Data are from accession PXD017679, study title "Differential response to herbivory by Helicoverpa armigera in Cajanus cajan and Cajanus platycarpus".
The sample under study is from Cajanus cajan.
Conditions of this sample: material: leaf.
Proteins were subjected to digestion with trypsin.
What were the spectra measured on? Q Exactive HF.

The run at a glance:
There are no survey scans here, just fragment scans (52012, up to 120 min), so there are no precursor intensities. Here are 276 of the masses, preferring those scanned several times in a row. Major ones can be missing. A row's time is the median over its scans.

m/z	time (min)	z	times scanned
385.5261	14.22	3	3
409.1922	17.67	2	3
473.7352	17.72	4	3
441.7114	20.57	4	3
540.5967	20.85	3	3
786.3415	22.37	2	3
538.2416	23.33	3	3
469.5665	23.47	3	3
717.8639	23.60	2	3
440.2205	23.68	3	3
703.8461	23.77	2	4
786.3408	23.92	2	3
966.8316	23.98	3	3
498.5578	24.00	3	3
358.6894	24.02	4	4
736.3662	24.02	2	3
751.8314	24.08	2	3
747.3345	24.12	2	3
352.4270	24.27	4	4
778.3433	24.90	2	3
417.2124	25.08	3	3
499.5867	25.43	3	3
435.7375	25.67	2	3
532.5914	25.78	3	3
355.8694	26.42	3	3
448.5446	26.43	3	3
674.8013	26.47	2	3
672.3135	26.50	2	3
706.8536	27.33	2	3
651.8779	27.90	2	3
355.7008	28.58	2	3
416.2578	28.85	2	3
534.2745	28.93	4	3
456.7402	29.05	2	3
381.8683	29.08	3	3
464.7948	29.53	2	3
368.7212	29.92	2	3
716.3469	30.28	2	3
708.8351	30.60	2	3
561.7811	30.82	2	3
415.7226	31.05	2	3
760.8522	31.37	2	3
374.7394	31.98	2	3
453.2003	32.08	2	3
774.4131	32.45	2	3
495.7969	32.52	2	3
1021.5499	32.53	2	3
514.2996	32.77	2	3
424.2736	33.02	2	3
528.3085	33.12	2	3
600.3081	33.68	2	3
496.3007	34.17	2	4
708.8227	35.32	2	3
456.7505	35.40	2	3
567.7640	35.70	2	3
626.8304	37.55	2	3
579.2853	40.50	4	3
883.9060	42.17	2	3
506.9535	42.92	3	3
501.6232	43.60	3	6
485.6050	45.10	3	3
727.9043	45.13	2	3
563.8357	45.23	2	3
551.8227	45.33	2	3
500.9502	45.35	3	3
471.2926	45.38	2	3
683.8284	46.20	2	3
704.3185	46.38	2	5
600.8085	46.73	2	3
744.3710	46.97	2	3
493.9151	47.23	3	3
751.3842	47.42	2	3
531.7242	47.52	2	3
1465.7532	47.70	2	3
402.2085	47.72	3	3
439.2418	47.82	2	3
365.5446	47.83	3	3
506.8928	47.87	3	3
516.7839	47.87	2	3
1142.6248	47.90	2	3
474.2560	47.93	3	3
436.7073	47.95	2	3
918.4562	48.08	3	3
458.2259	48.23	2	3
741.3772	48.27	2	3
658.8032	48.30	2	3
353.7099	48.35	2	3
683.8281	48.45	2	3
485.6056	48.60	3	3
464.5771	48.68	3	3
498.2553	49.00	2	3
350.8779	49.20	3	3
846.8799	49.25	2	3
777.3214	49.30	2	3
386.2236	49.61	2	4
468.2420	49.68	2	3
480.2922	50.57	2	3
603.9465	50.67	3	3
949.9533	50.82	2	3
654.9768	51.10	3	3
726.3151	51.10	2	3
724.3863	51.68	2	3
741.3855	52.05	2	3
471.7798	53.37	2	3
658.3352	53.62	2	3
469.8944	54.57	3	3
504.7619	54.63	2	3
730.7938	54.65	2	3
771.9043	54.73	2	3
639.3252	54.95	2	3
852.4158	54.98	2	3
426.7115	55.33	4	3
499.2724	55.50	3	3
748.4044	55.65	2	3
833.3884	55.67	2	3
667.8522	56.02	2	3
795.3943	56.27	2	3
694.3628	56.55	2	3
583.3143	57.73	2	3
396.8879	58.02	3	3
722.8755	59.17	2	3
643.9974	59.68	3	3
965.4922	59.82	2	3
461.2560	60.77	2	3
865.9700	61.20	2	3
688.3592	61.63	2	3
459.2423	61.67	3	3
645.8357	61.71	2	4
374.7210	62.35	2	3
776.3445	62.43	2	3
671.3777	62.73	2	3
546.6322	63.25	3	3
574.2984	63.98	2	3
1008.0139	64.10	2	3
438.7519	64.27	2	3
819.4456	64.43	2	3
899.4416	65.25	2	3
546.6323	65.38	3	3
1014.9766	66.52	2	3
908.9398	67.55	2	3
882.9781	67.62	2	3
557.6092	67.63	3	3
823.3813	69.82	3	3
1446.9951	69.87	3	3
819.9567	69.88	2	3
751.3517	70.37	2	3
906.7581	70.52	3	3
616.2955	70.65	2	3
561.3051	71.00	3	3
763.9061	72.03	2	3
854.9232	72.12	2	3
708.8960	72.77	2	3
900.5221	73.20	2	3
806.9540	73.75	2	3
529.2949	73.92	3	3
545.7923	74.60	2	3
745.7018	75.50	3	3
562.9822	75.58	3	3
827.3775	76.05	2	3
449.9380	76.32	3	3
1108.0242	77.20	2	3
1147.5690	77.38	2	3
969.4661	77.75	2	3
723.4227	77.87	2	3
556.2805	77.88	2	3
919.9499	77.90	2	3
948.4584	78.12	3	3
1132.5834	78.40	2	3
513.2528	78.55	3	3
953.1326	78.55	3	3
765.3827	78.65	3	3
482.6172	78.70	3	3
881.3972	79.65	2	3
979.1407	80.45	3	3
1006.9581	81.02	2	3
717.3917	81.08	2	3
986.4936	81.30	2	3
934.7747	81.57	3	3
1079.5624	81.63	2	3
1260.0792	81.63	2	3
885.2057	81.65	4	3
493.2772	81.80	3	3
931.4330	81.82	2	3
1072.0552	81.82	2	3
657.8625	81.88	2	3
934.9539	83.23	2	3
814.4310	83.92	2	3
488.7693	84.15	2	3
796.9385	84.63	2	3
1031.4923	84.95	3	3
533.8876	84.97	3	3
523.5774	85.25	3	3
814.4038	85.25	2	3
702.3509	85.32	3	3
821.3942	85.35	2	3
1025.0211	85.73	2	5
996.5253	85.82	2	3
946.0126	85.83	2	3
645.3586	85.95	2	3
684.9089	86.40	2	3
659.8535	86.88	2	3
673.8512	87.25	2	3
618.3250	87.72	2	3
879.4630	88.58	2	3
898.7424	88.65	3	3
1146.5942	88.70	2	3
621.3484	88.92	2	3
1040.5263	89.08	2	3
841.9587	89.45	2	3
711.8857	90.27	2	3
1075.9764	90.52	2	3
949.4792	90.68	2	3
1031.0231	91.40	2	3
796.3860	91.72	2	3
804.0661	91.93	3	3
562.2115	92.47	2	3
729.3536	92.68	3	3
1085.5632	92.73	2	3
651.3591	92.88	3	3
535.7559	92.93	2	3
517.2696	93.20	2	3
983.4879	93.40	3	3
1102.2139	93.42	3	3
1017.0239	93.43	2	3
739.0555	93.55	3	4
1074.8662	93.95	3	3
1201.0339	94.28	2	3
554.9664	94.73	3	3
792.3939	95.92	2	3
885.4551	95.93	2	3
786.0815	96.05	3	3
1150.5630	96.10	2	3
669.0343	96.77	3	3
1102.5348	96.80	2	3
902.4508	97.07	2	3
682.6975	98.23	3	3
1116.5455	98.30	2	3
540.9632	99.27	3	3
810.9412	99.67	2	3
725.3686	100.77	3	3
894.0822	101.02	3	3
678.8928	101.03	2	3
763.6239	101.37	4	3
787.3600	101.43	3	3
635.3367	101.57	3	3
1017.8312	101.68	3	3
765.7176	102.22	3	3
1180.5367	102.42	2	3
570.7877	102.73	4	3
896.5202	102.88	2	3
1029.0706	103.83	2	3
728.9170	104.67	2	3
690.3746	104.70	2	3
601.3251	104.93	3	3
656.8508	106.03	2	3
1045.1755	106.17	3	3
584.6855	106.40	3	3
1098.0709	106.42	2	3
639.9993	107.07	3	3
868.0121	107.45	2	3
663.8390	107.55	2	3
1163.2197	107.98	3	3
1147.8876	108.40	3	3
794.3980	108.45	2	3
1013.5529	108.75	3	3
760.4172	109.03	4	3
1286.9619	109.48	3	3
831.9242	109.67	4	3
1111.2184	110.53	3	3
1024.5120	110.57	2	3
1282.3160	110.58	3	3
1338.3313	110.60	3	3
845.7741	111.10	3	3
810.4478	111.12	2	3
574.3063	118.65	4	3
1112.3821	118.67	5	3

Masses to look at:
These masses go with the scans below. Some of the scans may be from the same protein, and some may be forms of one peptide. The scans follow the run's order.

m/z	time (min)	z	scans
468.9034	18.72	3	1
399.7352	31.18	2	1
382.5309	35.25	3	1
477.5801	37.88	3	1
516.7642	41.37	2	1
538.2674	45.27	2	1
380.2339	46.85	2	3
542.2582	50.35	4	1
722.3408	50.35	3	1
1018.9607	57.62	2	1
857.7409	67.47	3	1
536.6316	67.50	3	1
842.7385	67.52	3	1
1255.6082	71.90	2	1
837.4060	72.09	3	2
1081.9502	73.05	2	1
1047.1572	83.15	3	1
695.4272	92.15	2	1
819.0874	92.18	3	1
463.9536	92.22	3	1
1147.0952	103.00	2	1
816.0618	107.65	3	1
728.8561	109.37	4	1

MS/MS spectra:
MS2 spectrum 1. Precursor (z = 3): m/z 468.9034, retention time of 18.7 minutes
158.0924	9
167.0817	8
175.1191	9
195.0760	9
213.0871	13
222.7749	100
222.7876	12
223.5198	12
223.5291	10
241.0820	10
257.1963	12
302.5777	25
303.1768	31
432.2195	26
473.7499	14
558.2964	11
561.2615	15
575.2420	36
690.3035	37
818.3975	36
Identified fragments: {"y1": 175.12, "y3": 303.18, "y4": 432.22, "y5": 561.26, "y6": 690.30, "y7": 818.40, "y8++": 473.75, "y1-NH3": 158.09, "b2-H2O": 241.08, "internal-KK": 257.20}
Proposed peptide: EESLKKEEEAGR
Certainty: very high
Alternatives: none in contention
Source protein: histone acetyltransferase (KK1_000985, A0A151SIY1)

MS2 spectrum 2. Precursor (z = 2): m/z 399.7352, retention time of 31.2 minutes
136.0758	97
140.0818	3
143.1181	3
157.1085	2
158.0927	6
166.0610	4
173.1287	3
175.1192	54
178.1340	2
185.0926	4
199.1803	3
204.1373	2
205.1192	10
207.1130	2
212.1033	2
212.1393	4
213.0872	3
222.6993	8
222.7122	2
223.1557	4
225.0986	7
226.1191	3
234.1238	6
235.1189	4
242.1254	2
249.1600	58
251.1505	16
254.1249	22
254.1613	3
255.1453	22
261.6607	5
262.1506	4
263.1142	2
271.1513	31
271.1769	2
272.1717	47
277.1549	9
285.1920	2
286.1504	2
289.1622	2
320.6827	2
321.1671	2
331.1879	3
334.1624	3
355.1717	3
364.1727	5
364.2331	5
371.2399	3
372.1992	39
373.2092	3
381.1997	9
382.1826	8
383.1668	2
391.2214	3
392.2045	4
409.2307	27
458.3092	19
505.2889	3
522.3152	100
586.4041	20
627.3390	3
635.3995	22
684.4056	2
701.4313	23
Identified fragments: -
Proposed peptide: unidentified

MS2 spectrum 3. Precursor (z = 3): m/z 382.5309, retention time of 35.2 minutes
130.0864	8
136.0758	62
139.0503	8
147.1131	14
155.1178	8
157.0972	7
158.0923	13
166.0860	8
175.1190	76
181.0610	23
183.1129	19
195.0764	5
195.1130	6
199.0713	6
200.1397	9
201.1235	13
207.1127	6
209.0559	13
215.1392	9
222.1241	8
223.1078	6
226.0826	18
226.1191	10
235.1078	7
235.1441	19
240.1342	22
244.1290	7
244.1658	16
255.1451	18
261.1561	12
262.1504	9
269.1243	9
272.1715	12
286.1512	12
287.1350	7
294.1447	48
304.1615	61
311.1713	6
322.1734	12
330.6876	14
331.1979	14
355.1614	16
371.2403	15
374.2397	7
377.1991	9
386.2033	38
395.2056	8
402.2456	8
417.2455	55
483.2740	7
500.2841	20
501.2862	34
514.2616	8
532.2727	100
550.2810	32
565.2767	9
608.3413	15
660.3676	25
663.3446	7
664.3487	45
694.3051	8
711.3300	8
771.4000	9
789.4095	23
Identified fragments: {"y1": 175.12, "y2": 304.16, "y3": 417.25, "y4": 532.27, "y5": 660.37, "y5++": 330.69, "y6": 789.41, "y6++": 395.21, "y1-NH3": 158.09, "y2-H2O": 286.15, "y2-NH3": 287.14, "y4-H2O": 514.26, "y5-NH3++": 322.17, "y6-H2O": 771.40, "y6-H2O++": 386.20, "b2-H2O": 226.08, "b6-H2O": 711.33, "internal-KD": 244.13}
Proposed peptide: ENIEKDIER
Certainty: very high
Alternatives: none in contention
Source protein: a variant or close relative of Cell division cycle protein 48 isogeny (KK1_026297, A0A151SAM1)

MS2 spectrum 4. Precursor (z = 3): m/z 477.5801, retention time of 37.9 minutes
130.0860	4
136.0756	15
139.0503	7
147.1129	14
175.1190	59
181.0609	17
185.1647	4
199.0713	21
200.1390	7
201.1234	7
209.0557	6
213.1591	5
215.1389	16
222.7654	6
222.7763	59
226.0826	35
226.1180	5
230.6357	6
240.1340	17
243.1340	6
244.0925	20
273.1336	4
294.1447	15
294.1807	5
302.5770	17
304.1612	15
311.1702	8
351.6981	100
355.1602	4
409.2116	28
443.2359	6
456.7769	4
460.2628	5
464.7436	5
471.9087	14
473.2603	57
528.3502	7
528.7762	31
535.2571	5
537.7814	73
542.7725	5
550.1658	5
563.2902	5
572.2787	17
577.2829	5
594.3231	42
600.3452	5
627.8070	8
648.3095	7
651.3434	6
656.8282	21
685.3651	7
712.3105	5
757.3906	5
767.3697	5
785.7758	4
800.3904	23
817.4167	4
Relative to scan 3, the neutral mass is about 285.15 Da heavier. Shared peaks include that scan's y1 and y2. Shifted by that mass, divided by the ion's charge: scan 3's y4 to 817.42 (y6 here), y5++ to 473.26 (y7++ here), y6++ to 537.78 (y8++ here).
Identified fragments: {"y1": 175.12, "y2": 304.16, "y3": 460.26, "y3++": 230.64, "y5++": 351.70, "y6": 817.42, "y6++": 409.21, "y7++": 473.26, "y8++": 537.78, "y9++": 594.32, "y10++": 651.34, "b2": 244.09, "y3-NH3": 443.24, "y4-NH3": 572.28, "y5-NH3": 685.37, "y6-NH3": 800.39, "y7-NH3++": 464.74, "y8-H2O++": 528.78, "b2-H2O": 226.08, "b6-NH3": 712.31, "precursor-NH3+++": 471.91, "internal-IE-CO": 215.14, "internal-IE": 243.13}
Proposed peptide: ENIEKDIERER
Certainty: very high
Alternatives: none in contention
Source protein: a variant or close relative of Cell division cycle protein 48 isogeny (KK1_026297, A0A151SAM1)

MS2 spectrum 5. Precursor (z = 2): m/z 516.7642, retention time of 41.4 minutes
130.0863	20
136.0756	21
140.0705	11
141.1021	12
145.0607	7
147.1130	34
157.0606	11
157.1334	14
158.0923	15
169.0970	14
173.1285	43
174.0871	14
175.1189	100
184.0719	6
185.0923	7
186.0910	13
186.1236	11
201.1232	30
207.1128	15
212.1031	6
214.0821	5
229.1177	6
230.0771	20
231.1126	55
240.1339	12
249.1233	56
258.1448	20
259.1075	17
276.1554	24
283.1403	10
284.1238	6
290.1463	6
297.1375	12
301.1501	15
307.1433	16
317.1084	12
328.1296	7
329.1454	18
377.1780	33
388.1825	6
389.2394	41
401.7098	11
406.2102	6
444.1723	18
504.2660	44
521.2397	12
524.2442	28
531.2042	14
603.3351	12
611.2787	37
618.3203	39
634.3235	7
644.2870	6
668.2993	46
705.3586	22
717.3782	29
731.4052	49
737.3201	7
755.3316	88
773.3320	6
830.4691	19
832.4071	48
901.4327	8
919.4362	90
Identified fragments: {"y1": 147.11, "y2": 276.16, "y3": 389.24, "y4": 504.27, "y5": 603.34, "y6": 717.38, "y7": 832.41, "y8": 919.44, "b2": 201.12, "b6": 644.29, "y1-NH3": 130.09, "y2-H2O": 258.14, "y8-H2O": 901.43, "a2": 173.13, "internal-SDN": 317.11, "internal-DNV": 329.15, "internal-DNVD": 444.17}
Proposed peptide: LSDNVDLEK
Certainty: very high
Alternatives: none in contention
Source protein: a variant or close relative of Cell division cycle protein 48 isogeny (KK1_026297, A0A151SAM1)
Looks chimeric with: EFSGSFSDR, 2+, precursor 516.23. Ions: y1 175.12, y2 290.15, y3 377.18, y4 524.24, y5 611.28, y6 668.30, y7 755.33

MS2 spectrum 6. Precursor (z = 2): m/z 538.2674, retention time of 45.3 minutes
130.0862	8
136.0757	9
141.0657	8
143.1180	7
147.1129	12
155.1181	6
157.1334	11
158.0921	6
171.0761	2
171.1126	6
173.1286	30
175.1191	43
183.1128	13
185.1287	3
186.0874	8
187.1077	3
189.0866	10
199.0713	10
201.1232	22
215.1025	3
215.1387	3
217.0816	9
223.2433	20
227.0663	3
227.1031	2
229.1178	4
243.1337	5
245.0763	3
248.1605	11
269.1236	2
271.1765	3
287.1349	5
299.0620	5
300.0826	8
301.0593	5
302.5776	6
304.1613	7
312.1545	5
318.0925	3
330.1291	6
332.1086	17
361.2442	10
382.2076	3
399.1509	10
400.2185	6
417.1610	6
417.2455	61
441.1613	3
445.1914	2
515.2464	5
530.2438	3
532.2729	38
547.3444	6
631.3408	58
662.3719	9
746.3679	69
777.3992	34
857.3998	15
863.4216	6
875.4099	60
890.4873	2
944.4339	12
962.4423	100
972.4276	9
Identified fragments: {"y1": 175.12, "y2": 304.16, "y3": 417.25, "y4": 532.27, "y5": 631.34, "y6": 746.37, "y7": 875.41, "y8": 962.44, "b2": 201.12, "b4": 445.19, "y1-NH3": 158.09, "y2-NH3": 287.13, "y3-NH3": 400.22, "y4-NH3": 515.25, "y7-H2O": 857.40, "y8-H2O": 944.43, "b2-H2O": 183.11, "b3-H2O": 312.15, "a2": 173.13, "internal-DV-CO": 187.11, "internal-SE-CO": 189.09, "internal-SE-H2O": 199.07, "internal-DV": 215.10, "internal-LE-CO": 215.14, "internal-SE": 217.08, "internal-ED-H2O": 227.07, "internal-DL": 229.12, "internal-LE": 243.13, "internal-ED": 245.08, "internal-DVD": 330.13, "internal-SED": 332.11}
Proposed peptide: LSEDVDLER
Certainty: very high
Alternatives: none in contention
Source protein: a variant or close relative of Cell division cycle protein 48 isogeny (KK1_026297, A0A151SAM1)

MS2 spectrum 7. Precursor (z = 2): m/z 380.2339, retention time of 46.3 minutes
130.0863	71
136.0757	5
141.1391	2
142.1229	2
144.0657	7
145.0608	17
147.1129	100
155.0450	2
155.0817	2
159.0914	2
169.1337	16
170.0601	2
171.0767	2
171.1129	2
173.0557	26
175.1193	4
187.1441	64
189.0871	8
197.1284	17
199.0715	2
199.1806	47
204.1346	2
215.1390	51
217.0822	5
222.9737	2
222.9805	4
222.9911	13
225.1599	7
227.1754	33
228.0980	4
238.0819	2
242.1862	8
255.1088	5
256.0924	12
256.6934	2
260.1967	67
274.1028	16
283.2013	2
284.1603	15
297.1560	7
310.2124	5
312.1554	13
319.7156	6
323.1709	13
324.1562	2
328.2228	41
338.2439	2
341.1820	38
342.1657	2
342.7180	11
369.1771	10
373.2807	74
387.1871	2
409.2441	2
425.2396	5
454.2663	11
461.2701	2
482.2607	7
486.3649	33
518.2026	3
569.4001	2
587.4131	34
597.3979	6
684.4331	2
Identified fragments: {"y1": 147.11, "y2": 260.20, "y3": 373.28, "y4": 486.36, "y5": 587.41, "b2": 173.06, "b3": 274.10, "b4": 387.19, "y1-NH3": 130.09, "y2-H2O": 242.19, "y5-H2O": 569.40, "y6-H2O": 684.43, "y6-H2O++": 342.72, "b2-H2O": 155.05, "b3-H2O": 256.09, "b4-H2O": 369.18, "b5-H2O": 482.26, "a2": 145.06, "internal-TI-CO": 187.14, "internal-DT-CO": 189.09, "internal-TI-H2O": 197.13, "internal-DT-H2O": 199.07, "internal-IL-CO": 199.18, "internal-TI": 215.14, "internal-DT": 217.08, "internal-IL": 227.18, "internal-TIL-H2O": 310.21, "internal-TIL": 328.22}
Proposed peptide: GDTILLK
Certainty: low
Alternatives: GDTILIK (low)
These differ only by I and L, which have the same mass.
Source protein: Cell division cycle protein 48 isogeny (KK1_026297, A0A151SAM1)

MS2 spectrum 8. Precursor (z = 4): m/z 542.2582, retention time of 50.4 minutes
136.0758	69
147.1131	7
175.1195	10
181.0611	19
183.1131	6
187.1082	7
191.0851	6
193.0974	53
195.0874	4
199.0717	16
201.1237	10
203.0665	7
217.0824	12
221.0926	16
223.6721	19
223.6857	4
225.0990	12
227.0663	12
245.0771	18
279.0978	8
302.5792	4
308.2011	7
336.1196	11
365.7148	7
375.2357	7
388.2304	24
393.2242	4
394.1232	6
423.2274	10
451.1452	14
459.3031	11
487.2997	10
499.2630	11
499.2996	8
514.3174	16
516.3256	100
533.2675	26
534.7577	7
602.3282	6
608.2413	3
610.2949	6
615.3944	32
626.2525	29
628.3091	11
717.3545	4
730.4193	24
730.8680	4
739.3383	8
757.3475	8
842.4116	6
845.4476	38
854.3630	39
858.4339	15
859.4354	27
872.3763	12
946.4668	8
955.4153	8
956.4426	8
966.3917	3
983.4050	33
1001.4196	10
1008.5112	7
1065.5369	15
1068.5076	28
Identified fragments: {"y1": 147.11, "y4": 459.30, "y5": 516.33, "y6": 615.39, "y6++": 308.20, "y7": 730.42, "y7++": 365.71, "y8": 845.45, "y8++": 423.23, "y9": 1008.51, "y10": 1065.54, "y10++": 533.27, "b2": 245.08, "b6": 757.35, "b7": 872.38, "b8": 1001.42, "y5-NH3": 499.30, "b2-H2O": 227.07, "b5-H2O": 626.25, "b6-H2O": 739.34, "b7-H2O": 854.36, "b8-H2O": 983.41, "a2": 217.08, "internal-GY-CO": 193.10, "internal-GY": 221.09, "internal-YD": 279.10, "internal-GYD": 336.12, "internal-YDD": 394.12, "internal-GYDD": 451.15, "internal-NRLD": 499.26, "immonium Y": 136.08}
Proposed peptide: EDENRLDEVGYDDVGGVRK at M+1
Certainty: very high
Alternatives: none in contention
Source protein: a variant or close relative of Cell division cycle protein 48 isogeny (KK1_026297, A0A151SAM1)

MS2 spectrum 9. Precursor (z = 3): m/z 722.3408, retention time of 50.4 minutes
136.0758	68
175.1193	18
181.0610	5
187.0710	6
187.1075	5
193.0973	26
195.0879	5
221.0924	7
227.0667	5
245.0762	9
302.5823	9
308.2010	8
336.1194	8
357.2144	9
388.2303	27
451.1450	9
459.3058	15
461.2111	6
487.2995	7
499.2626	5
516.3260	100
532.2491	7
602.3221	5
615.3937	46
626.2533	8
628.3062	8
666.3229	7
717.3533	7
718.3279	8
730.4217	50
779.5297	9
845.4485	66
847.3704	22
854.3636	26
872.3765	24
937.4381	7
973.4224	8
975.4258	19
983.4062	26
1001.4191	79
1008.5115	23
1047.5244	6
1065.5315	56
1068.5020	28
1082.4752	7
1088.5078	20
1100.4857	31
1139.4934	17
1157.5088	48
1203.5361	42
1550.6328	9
Identified fragments: {"y4": 459.31, "y5": 516.33, "y6": 615.39, "y6++": 308.20, "y7": 730.42, "y8": 845.45, "y9": 1008.51, "y10": 1065.53, "b2": 245.08, "b7": 872.38, "b8": 1001.42, "b9": 1100.49, "b10": 1157.51, "b13": 1550.63, "y10-H2O": 1047.52, "b2-H2O": 227.07, "b5-H2O": 626.25, "b7-H2O": 854.36, "b8-H2O": 983.41, "b9-H2O": 1082.48, "b10-H2O": 1139.49, "a8": 973.42, "internal-GY-CO": 193.10, "internal-GY": 221.09, "internal-GYD": 336.12, "internal-GYDD": 451.15, "internal-NRLD": 499.26, "immonium Y": 136.08}
Proposed peptide: EDENRLDEVGYDDVGGVRK
Certainty: very high
Alternatives: none in contention
Source protein: a variant or close relative of Cell division cycle protein 48 isogeny (KK1_026297, A0A151SAM1)

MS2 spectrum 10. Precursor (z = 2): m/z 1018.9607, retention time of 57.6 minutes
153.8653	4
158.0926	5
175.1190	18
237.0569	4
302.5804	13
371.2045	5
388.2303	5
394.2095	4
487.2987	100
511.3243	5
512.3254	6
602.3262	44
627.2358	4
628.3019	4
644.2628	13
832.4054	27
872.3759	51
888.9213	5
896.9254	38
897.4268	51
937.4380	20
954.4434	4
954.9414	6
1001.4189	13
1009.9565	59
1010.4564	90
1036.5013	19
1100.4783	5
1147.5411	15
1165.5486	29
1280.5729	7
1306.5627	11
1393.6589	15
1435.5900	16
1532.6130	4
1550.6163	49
Relative to scan 9, the neutral mass is about 128.09 Da lighter. The peaks in common include that scan's b7, b8, b9 and b13. Shifted by that mass: scan 9's y5 to 388.23 (y4 here), y6 to 487.30 (y5 here), y7 to 602.33 (y6 here), y10 to 937.44 (y9 here).
Identified fragments: {"y1": 175.12, "y4": 388.23, "y5": 487.30, "y6": 602.33, "y9": 937.44, "y10": 1036.50, "y11": 1165.55, "y12": 1280.57, "y13": 1393.66, "y15++": 832.41, "y16++": 896.93, "y17++": 954.44, "b5": 644.26, "b7": 872.38, "b8": 1001.42, "b9": 1100.48, "b12": 1435.59, "b13": 1550.62, "y1-NH3": 158.09, "y4-NH3": 371.20, "y11-H2O": 1147.54, "b5-NH3": 627.24, "b13-H2O": 1532.61, "precursor-H2O++": 1009.96, "precursor-NH3++": 1010.46, "y16++ M+1": 897.43, "y17++ M+1": 954.94}
Proposed peptide: EDENRLDEVGYDDVGGVR
Certainty: very high
Alternatives: none in contention
Source protein: a variant or close relative of Cell division cycle protein 48 isogeny (KK1_026297, A0A151SAM1)

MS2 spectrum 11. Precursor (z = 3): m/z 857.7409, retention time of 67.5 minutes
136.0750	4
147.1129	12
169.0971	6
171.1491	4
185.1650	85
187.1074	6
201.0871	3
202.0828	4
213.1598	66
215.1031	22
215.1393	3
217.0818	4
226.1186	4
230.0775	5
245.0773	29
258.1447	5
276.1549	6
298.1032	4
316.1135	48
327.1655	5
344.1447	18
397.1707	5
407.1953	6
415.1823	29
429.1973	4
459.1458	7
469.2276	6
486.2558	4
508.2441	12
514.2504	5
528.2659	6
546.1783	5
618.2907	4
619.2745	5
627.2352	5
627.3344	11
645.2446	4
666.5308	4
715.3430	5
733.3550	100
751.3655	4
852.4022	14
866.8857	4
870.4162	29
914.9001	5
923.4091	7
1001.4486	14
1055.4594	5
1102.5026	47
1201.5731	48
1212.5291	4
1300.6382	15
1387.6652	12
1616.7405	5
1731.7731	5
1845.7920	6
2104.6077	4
Identified fragments: {"y1": 147.11, "y2": 276.15, "y3": 407.20, "y4": 508.24, "y6": 733.36, "y7": 870.42, "y8": 1001.45, "y9": 1102.50, "y10": 1201.57, "y11": 1300.64, "y12": 1387.67, "y13++": 751.37, "y14": 1616.74, "y15": 1731.77, "y16++": 923.41, "b2": 213.16, "b6": 627.33, "y2-H2O": 258.14, "y5-H2O": 618.29, "y5-NH3": 619.27, "y6-H2O": 715.34, "y7-H2O": 852.40, "y16-NH3++": 914.90, "a2": 185.17, "internal-SV-H2O": 169.10, "internal-SV": 187.11, "internal-EA": 201.09, "internal-NS": 202.08, "internal-VD": 215.10, "internal-DE-CO": 217.08, "internal-PQ": 226.12, "internal-ND": 230.08, "internal-DE": 245.08, "internal-DEA-H2O": 298.10, "internal-DEA": 316.11, "internal-PQT": 327.17, "internal-VDE": 344.14, "internal-VDEA": 415.18, "internal-NDDN": 459.15}
Proposed peptide: LVVDEAVNDDNSVVTMHPQTMEK
Certainty: very high
Alternatives: none in contention
Source protein: Cell division cycle protein 48 isogeny (KK1_026297, A0A151SAM1)

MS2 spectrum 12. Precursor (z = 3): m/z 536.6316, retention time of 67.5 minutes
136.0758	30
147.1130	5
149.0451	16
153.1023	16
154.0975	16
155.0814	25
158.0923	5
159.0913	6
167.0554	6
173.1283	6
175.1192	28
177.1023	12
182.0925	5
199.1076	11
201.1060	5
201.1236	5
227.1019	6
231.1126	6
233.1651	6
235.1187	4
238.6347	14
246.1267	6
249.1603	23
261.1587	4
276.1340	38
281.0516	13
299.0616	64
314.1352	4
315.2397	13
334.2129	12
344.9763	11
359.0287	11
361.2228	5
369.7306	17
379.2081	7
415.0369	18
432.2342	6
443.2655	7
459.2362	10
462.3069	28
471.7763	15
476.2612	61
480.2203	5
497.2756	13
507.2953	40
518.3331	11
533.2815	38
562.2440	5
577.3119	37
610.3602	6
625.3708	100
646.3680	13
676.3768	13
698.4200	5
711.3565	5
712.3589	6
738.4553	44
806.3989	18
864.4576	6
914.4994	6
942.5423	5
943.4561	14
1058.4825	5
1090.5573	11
Identified fragments: {"y1": 175.12, "y3": 379.21, "y4": 476.26, "y4++": 238.63, "y5": 577.31, "y6": 676.38, "y8": 864.46, "y10": 1090.56, "b4": 518.33, "y1-NH3": 158.09, "y4-NH3": 459.24, "b8-H2O": 914.50, "a2": 249.16, "internal-PES": 314.14, "immonium Y": 136.08}
Proposed peptide: LYKLPESTVTPGFR
Certainty: very high
Alternatives: none in contention
Source protein: Glycylpeptide N-tetradecanoyltransferase (KK1_018214, A0A151T9C6)

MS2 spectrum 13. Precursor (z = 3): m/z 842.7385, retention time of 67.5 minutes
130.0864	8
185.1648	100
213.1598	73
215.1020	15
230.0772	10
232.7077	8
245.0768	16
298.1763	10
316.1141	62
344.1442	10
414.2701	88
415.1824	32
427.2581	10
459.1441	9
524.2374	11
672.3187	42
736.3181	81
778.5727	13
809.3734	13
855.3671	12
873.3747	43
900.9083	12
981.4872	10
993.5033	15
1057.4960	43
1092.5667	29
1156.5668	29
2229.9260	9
Identified fragments: {"y4": 524.24, "y6": 736.32, "y7": 873.37, "y9": 1057.50, "y10": 1156.57, "y16++": 900.91, "b2": 213.16, "b4": 427.26, "y1-NH3": 130.09, "y6-CH4SO": 672.32, "y7-CH4SO": 809.37, "y7-H2O": 855.37, "y9-CH4SO": 993.50, "y10-CH4SO": 1092.57, "a2": 185.16, "internal-VD": 215.10, "internal-ND": 230.08, "internal-DE": 245.08, "internal-DEA": 316.11, "internal-VDE": 344.14, "internal-VDEA": 415.18, "internal-NDDN": 459.14}
Proposed peptide: LVVDEAVNDDNSVVALHPDTM[Oxidation]EK
Certainty: high
Alternatives: none in contention
Source protein: a variant or close relative of Cell division cycle protein 48 isogeny (KK1_026297, A0A151SAM1)

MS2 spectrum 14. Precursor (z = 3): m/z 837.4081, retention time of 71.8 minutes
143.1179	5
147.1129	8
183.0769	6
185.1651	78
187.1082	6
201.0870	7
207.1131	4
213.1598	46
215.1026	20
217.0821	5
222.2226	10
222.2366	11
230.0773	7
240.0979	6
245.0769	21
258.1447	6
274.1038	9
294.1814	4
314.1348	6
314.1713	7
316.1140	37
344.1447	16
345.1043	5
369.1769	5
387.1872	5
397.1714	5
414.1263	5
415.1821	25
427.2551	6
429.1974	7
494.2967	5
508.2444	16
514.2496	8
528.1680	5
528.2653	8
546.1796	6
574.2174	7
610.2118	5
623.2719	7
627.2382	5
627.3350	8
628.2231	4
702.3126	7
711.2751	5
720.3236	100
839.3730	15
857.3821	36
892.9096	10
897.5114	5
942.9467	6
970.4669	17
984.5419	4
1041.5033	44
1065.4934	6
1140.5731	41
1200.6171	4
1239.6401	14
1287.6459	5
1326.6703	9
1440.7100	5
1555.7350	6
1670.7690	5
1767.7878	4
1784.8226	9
Relative to scan 13, the neutral mass is about 15.99 Da lighter. The peaks in common include that scan's b2 and b4. Moved by the same mass: scan 13's y4 to 508.24, y6 to 720.32, y7 to 857.38, y9 to 1041.50, y10 to 1140.57.
Identified fragments: {"y1": 147.11, "y4": 508.24, "y5": 623.27, "y6": 720.32, "y7": 857.38, "y7++": 429.20, "y8": 970.47, "y9": 1041.50, "y10": 1140.57, "y11": 1239.64, "y12": 1326.67, "y13": 1440.71, "y14": 1555.74, "y15": 1670.77, "y16": 1784.82, "y16++": 892.91, "b2": 213.16, "b4": 427.26, "b6": 627.34, "y2-H2O": 258.14, "y6-H2O": 702.31, "y7-H2O": 839.37, "y16-NH3": 1767.79, "a2": 185.17, "internal-EA-H2O": 183.08, "internal-SV": 187.11, "internal-EA": 201.09, "internal-VD": 215.10, "internal-DT": 217.08, "internal-ND": 230.08, "internal-DE": 245.08, "internal-PDT": 314.13, "internal-VVD": 314.17, "internal-DEA": 316.11, "internal-VDE": 344.14, "internal-NDD": 345.10, "internal-VDEA": 415.18, "internal-PDTME": 574.22}
Proposed peptide: LVVDEAVNDDNSVVALHPDTMEK
Certainty: very high
Alternatives: none in contention
Source protein: a variant or close relative of Cell division cycle protein 48 isogeny (KK1_026297, A0A151SAM1)

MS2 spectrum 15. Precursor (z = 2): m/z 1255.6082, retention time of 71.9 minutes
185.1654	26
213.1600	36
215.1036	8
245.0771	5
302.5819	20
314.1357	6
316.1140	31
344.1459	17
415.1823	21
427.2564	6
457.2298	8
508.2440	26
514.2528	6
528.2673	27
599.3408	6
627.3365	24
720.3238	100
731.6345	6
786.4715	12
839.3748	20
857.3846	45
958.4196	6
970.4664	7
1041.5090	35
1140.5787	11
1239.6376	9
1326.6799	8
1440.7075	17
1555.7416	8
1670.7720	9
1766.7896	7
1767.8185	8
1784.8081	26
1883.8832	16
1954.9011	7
The same neutral mass as scan 14, in a different charge state and at about the same time. The peaks in common include that scan's y9, y10, y11, y12, y13, y14, y15 and y16.
Identified fragments: {"y4": 508.24, "y6": 720.32, "y7": 857.38, "y8": 970.47, "y9": 1041.51, "y10": 1140.58, "y11": 1239.64, "y12": 1326.68, "y13": 1440.71, "y14": 1555.74, "y15": 1670.77, "y16": 1784.81, "y17": 1883.88, "y18": 1954.90, "b2": 213.16, "b4": 427.26, "b6": 627.34, "y7-H2O": 839.37, "y16-H2O": 1766.79, "a2": 185.17, "a6": 599.34, "internal-VD": 215.10, "internal-DE": 245.08, "internal-PDT": 314.14, "internal-DEA": 316.11, "internal-VDE": 344.15, "internal-VDEA": 415.18}
Proposed peptide: LVVDEAVNDDNSVVALHPDTMEK
Certainty: very high
Alternatives: none in contention
Source protein: a variant or close relative of Cell division cycle protein 48 isogeny (KK1_026297, A0A151SAM1)

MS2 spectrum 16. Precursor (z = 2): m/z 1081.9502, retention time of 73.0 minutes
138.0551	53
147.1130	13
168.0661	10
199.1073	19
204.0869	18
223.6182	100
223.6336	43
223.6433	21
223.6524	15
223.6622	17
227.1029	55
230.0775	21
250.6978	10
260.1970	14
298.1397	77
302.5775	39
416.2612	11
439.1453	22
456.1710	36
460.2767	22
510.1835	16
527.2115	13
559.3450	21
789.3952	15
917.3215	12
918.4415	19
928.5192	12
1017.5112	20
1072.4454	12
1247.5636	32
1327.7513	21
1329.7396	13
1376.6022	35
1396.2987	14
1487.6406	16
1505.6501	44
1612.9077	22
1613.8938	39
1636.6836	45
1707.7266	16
Identified fragments: {"y1": 147.11, "y2": 260.20, "y4": 460.28, "y5": 559.35, "y7": 789.40, "y8": 918.44, "y9": 1017.51, "y11": 1247.56, "y12": 1376.60, "y13": 1505.65, "y14": 1636.68, "y15": 1707.73, "b2": 230.08, "b4": 456.17, "b5": 527.21, "y13-H2O": 1487.64, "b4-NH3": 439.15, "b5-NH3": 510.18, "internal-PEA": 298.14}
Proposed peptide: DNPEAMEEDDVEDDVAEIK
Certainty: very high
Alternatives: none in contention
Source protein: a variant or close relative of Cell division cycle protein 48 isogeny (KK1_026297, A0A151SAM1)

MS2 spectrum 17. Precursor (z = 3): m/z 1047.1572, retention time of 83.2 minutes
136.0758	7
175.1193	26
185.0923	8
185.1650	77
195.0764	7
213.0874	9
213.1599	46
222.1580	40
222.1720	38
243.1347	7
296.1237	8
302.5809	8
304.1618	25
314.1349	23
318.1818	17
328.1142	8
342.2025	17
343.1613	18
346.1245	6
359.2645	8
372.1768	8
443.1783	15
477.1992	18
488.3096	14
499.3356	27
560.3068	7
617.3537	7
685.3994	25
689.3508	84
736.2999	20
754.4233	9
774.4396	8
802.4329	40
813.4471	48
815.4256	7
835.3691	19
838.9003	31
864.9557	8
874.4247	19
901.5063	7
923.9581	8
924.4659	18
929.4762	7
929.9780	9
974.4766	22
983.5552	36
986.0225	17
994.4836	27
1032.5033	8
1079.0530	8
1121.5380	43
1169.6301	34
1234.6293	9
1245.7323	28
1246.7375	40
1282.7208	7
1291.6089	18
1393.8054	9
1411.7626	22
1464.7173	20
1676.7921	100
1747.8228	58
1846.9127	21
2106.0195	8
Identified fragments: {"y1": 175.12, "y4": 499.34, "y6": 685.40, "y8": 974.48, "y9": 1121.54, "y10": 1234.63, "y12": 1464.72, "y14": 1676.79, "y14++": 838.90, "y15": 1747.82, "y15++": 874.42, "y16": 1846.91, "y16++": 923.96, "y18": 2106.02, "y22++": 1291.61, "b2": 213.16, "b3": 342.20, "a2": 185.17, "internal-PS": 185.09, "internal-DP": 213.09, "internal-IE": 243.13, "internal-TDP-H2O": 296.12, "internal-TDP": 314.13, "internal-ETD-H2O": 328.11, "internal-ETD": 346.12, "internal-ETDP": 443.18, "internal-PSEY": 477.20, "internal-PSEYC[Carbamidomethyl]V": 736.30, "immonium Y": 136.08, "y16++ M+1": 924.47}
Proposed peptide: VIETDPSEYC[Carbamidomethyl]VVAPDTEIFC[Carbamidomethyl]EGEPVKR
Certainty: very high
Alternatives: none in contention
Source protein: a variant or close relative of Cell division cycle protein 48 isogeny (KK1_026297, A0A151SAM1)

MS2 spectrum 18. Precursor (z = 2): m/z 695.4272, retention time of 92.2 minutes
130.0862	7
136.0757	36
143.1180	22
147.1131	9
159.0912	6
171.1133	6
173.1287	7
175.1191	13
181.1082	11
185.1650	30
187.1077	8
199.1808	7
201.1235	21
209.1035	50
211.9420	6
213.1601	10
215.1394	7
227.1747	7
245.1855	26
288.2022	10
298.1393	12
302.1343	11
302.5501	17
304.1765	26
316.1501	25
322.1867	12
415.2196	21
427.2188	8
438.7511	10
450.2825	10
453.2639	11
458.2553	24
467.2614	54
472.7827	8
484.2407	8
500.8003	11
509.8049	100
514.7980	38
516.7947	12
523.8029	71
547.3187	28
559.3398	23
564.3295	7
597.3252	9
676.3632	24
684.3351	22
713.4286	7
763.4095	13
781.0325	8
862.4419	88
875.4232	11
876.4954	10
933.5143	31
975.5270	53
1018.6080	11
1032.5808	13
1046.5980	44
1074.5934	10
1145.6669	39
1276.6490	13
Identified fragments: {"y2": 245.19, "b2": 209.10, "b3": 322.19, "b4": 450.28, "b7": 763.41, "b8": 876.50, "b8++": 438.75, "b9": 933.51, "b9++": 467.26, "b10": 1046.60, "b10++": 523.80, "b11": 1145.67, "y2-H2O": 227.17, "b3-H2O": 304.18, "b9-H2O++": 458.26, "b10-H2O++": 514.80, "b11-H2O++": 564.33, "a2": 181.11, "a10": 1018.61, "internal-PSEL": 427.22, "internal-PSELG": 484.24, "internal-PSELGL": 597.33}
Proposed peptide: HALKPSELGLVLL
Certainty: very high
Alternatives: none in contention
Source protein: Glycylpeptide N-tetradecanoyltransferase (KK1_018214, A0A151T9C6)

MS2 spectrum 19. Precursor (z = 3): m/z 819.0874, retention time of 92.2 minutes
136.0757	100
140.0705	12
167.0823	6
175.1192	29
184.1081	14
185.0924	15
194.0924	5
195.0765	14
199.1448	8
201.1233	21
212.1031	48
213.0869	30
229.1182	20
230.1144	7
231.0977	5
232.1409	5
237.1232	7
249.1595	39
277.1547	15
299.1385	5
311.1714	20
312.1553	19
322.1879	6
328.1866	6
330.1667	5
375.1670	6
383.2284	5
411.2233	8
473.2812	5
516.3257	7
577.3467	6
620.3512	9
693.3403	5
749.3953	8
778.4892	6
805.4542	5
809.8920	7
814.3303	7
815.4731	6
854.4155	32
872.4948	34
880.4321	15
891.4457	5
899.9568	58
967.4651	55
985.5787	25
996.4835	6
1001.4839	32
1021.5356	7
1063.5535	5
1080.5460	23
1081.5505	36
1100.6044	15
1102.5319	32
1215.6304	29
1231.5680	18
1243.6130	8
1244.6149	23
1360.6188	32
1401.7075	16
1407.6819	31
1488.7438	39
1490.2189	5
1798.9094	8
Identified fragments: {"y1": 175.12, "y4": 516.33, "y7": 815.47, "y8": 872.49, "y9": 985.58, "y10": 1100.60, "y11": 1215.63, "y12": 1401.71, "y13": 1488.74, "y16": 1798.91, "y16++": 899.96, "y19++": 1063.55, "b2": 231.10, "b3": 330.17, "y16-NH3++": 891.45, "b2-H2O": 213.09, "b3-H2O": 312.16, "b4-H2O": 411.22, "internal-VPN": 311.17, "internal-VVE": 328.19}
Proposed peptide: ETVVEVPNVSWDDIGGLENVKR
Certainty: very high
Alternatives: none in contention
Source protein: a variant or close relative of Cell division cycle protein 48 isogeny (KK1_026297, A0A151SAM1)
Looks chimeric with: QTYYLSMEFLQGR, 2+, precursor 818.39. Ions: b2 230.11, y2 232.14, y4 473.28, y5 620.35, y6 749.40, y7 880.43, y8 967.47, y9 1080.55, y10 1243.61

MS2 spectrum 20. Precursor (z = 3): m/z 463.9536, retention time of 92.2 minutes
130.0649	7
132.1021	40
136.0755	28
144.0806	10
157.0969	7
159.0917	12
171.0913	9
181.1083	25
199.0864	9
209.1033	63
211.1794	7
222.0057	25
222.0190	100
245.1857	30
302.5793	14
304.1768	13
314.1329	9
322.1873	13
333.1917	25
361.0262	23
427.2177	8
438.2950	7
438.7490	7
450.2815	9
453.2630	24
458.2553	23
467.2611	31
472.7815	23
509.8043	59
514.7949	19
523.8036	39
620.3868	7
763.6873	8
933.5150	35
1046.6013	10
The same neutral mass as scan 18, at another charge and at about the same time. Recurring here: scan 18's b3, b4, b8++, b9, b9++, b10, b10++ and y2.
Identified fragments: {"y1": 132.10, "y2": 245.19, "b2": 209.10, "b3": 322.19, "b4": 450.28, "b8++": 438.75, "b9": 933.52, "b9++": 467.26, "b10": 1046.60, "b10++": 523.80, "b3-H2O": 304.18, "b9-H2O++": 458.26, "b10-H2O++": 514.79, "a2": 181.11, "internal-PSE": 314.13, "internal-PSEL": 427.22}
Proposed peptide: HALKPSELGLVLL
Certainty: very high
Alternatives: none in contention
Source protein: Glycylpeptide N-tetradecanoyltransferase (KK1_018214, A0A151T9C6)

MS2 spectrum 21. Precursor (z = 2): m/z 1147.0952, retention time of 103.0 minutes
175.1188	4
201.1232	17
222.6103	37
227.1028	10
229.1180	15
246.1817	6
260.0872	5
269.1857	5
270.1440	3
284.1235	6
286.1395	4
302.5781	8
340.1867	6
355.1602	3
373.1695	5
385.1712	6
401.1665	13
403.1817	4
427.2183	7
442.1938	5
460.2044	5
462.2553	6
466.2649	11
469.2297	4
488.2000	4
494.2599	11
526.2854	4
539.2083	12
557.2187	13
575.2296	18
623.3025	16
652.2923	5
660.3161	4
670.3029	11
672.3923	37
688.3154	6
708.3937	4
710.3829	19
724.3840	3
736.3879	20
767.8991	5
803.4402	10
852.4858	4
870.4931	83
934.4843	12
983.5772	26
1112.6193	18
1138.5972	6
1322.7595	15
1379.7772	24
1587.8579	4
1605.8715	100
Identified fragments: {"y2": 246.18, "y4": 462.26, "y6": 672.39, "y8": 870.49, "y9": 983.58, "y10": 1112.62, "y12": 1322.76, "y13": 1379.78, "y15": 1605.87, "y15++": 803.44, "b2": 229.12, "b3": 286.14, "b4": 401.17, "b5": 488.20, "b6": 575.23, "b7": 688.32, "y8-H2O": 852.49, "y15-H2O": 1587.86, "b6-H2O": 557.22, "b7-H2O": 670.30, "a2": 201.12, "a4": 373.17, "a5": 460.20, "a7": 660.32, "internal-PE": 227.10, "internal-GDS": 260.09, "internal-PEG": 284.12, "internal-LPE": 340.19, "internal-DSSL": 403.18, "internal-SLPE": 427.22, "internal-PEGPI": 494.26, "internal-PLSEV": 526.29, "internal-PEGPIE": 623.30}
Proposed peptide: DIGDSSLPEGPIELPTPLSEVK
Certainty: very high
Alternatives: none in contention
Source protein: Glycylpeptide N-tetradecanoyltransferase (KK1_018214, A0A151T9C6)

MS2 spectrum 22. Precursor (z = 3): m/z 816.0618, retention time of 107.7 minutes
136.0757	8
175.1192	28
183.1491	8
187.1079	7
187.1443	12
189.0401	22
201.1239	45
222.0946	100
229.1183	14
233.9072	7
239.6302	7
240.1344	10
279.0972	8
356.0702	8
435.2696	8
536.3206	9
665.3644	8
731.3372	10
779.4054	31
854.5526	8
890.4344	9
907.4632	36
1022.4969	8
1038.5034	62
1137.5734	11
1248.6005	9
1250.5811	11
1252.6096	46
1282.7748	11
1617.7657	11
Identified fragments: {"y1": 175.12, "y3": 435.27, "y4": 536.32, "y5": 665.36, "y6": 779.41, "y7": 907.46, "y8": 1038.50, "y9": 1137.57, "y10": 1252.61, "y7-NH3": 890.43, "b2-NH3": 240.13, "b6-H2O": 731.34, "internal-LD-CO": 201.12, "internal-LD": 229.12, "internal-DY": 279.10, "immonium Y": 136.08}
Proposed peptide: QKDYDVFNALDVMQNETFLR
Certainty: high
Alternatives: none in contention
Source protein: Glycylpeptide N-tetradecanoyltransferase (KK1_018214, A0A151T9C6)

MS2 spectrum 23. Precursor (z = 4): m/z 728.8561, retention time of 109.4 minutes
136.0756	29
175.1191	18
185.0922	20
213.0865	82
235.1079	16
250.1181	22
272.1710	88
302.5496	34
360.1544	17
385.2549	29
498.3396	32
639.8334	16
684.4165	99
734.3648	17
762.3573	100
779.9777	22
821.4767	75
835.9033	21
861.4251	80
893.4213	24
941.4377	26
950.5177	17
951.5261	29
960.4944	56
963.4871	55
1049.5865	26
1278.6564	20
Identified fragments: {"y1": 175.12, "y2": 272.17, "y3": 385.25, "y4": 498.34, "y5": 684.42, "y6": 821.48, "y7": 950.52, "y8": 1049.59, "y10": 1278.66, "y10++": 639.83, "y15++": 941.44, "b6": 762.36, "b7": 861.43, "b8": 960.49, "a2": 250.12, "a6": 734.36, "internal-PD-CO": 185.09, "internal-PD": 213.09, "internal-PDF": 360.15, "immonium Y": 136.08}
Proposed peptide: NYLSHFVVAPDFDENDVEHWLLPR
Certainty: very high
Alternatives: none in contention
Source protein: Glycylpeptide N-tetradecanoyltransferase (KK1_018214, A0A151T9C6)

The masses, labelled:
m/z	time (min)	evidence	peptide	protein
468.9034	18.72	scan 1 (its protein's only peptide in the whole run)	EESLKKEEEAGR	histone acetyltransferase (A0A151SIY1) (rests on one peptide)
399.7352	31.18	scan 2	unlabelled	-
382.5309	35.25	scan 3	ENIEKDIER	a variant or close relative of Cell division cycle protein 48 isogeny (A0A151SAM1)
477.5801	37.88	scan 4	ENIEKDIERER	a variant or close relative of Cell division cycle protein 48 isogeny (A0A151SAM1)
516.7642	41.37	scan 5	LSDNVDLEK	a variant or close relative of Cell division cycle protein 48 isogeny (A0A151SAM1)
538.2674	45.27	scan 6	LSEDVDLER	a variant or close relative of Cell division cycle protein 48 isogeny (A0A151SAM1)
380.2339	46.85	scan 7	GDTILLK (I or L uncertain)	Cell division cycle protein 48 isogeny (A0A151SAM1)
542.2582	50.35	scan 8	EDENRLDEVGYDDVGGVRK at M+1	a variant or close relative of Cell division cycle protein 48 isogeny (A0A151SAM1)
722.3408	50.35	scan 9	EDENRLDEVGYDDVGGVRK	a variant or close relative of Cell division cycle protein 48 isogeny (A0A151SAM1)
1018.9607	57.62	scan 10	EDENRLDEVGYDDVGGVR	a variant or close relative of Cell division cycle protein 48 isogeny (A0A151SAM1)
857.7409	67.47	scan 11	LVVDEAVNDDNSVVTMHPQTMEK	Cell division cycle protein 48 isogeny (A0A151SAM1)
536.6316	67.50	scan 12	LYKLPESTVTPGFR	Glycylpeptide N-tetradecanoyltransferase (A0A151T9C6)
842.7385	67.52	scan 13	LVVDEAVNDDNSVVALHPDTM[Oxidation]EK	a variant or close relative of Cell division cycle protein 48 isogeny (A0A151SAM1)
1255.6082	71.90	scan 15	LVVDEAVNDDNSVVALHPDTMEK	a variant or close relative of Cell division cycle protein 48 isogeny (A0A151SAM1)
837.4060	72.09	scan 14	LVVDEAVNDDNSVVALHPDTMEK	a variant or close relative of Cell division cycle protein 48 isogeny (A0A151SAM1)
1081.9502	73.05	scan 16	DNPEAMEEDDVEDDVAEIK	a variant or close relative of Cell division cycle protein 48 isogeny (A0A151SAM1)
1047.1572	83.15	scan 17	VIETDPSEYC[Carbamidomethyl]VVAPDTEIFC[Carbamidomethyl]EGEPVKR	a variant or close relative of Cell division cycle protein 48 isogeny (A0A151SAM1)
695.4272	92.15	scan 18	HALKPSELGLVLL	Glycylpeptide N-tetradecanoyltransferase (A0A151T9C6)
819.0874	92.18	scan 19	ETVVEVPNVSWDDIGGLENVKR	a variant or close relative of Cell division cycle protein 48 isogeny (A0A151SAM1)
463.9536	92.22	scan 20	HALKPSELGLVLL	Glycylpeptide N-tetradecanoyltransferase (A0A151T9C6)
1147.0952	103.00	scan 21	DIGDSSLPEGPIELPTPLSEVK	Glycylpeptide N-tetradecanoyltransferase (A0A151T9C6)
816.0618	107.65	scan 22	QKDYDVFNALDVMQNETFLR	Glycylpeptide N-tetradecanoyltransferase (A0A151T9C6)
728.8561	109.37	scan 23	NYLSHFVVAPDFDENDVEHWLLPR	Glycylpeptide N-tetradecanoyltransferase (A0A151T9C6)

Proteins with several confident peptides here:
- Scans 3, 4, 5, 6, 7, 8, 9, 10, 11, 13, 14, 15, 16, 17 and 19: 12 peptides of Cell division cycle protein 48 isogeny (KK1_026297, A0A151SAM1) or of its close relatives.
- Scans 12, 18, 20, 21, 22 and 23: 5 peptides of Glycylpeptide N-tetradecanoyltransferase (KK1_018214, A0A151T9C6). These scans cover residues 61-82, 246-259, 275-298, 365-384 and 406-418 of its 418 residues.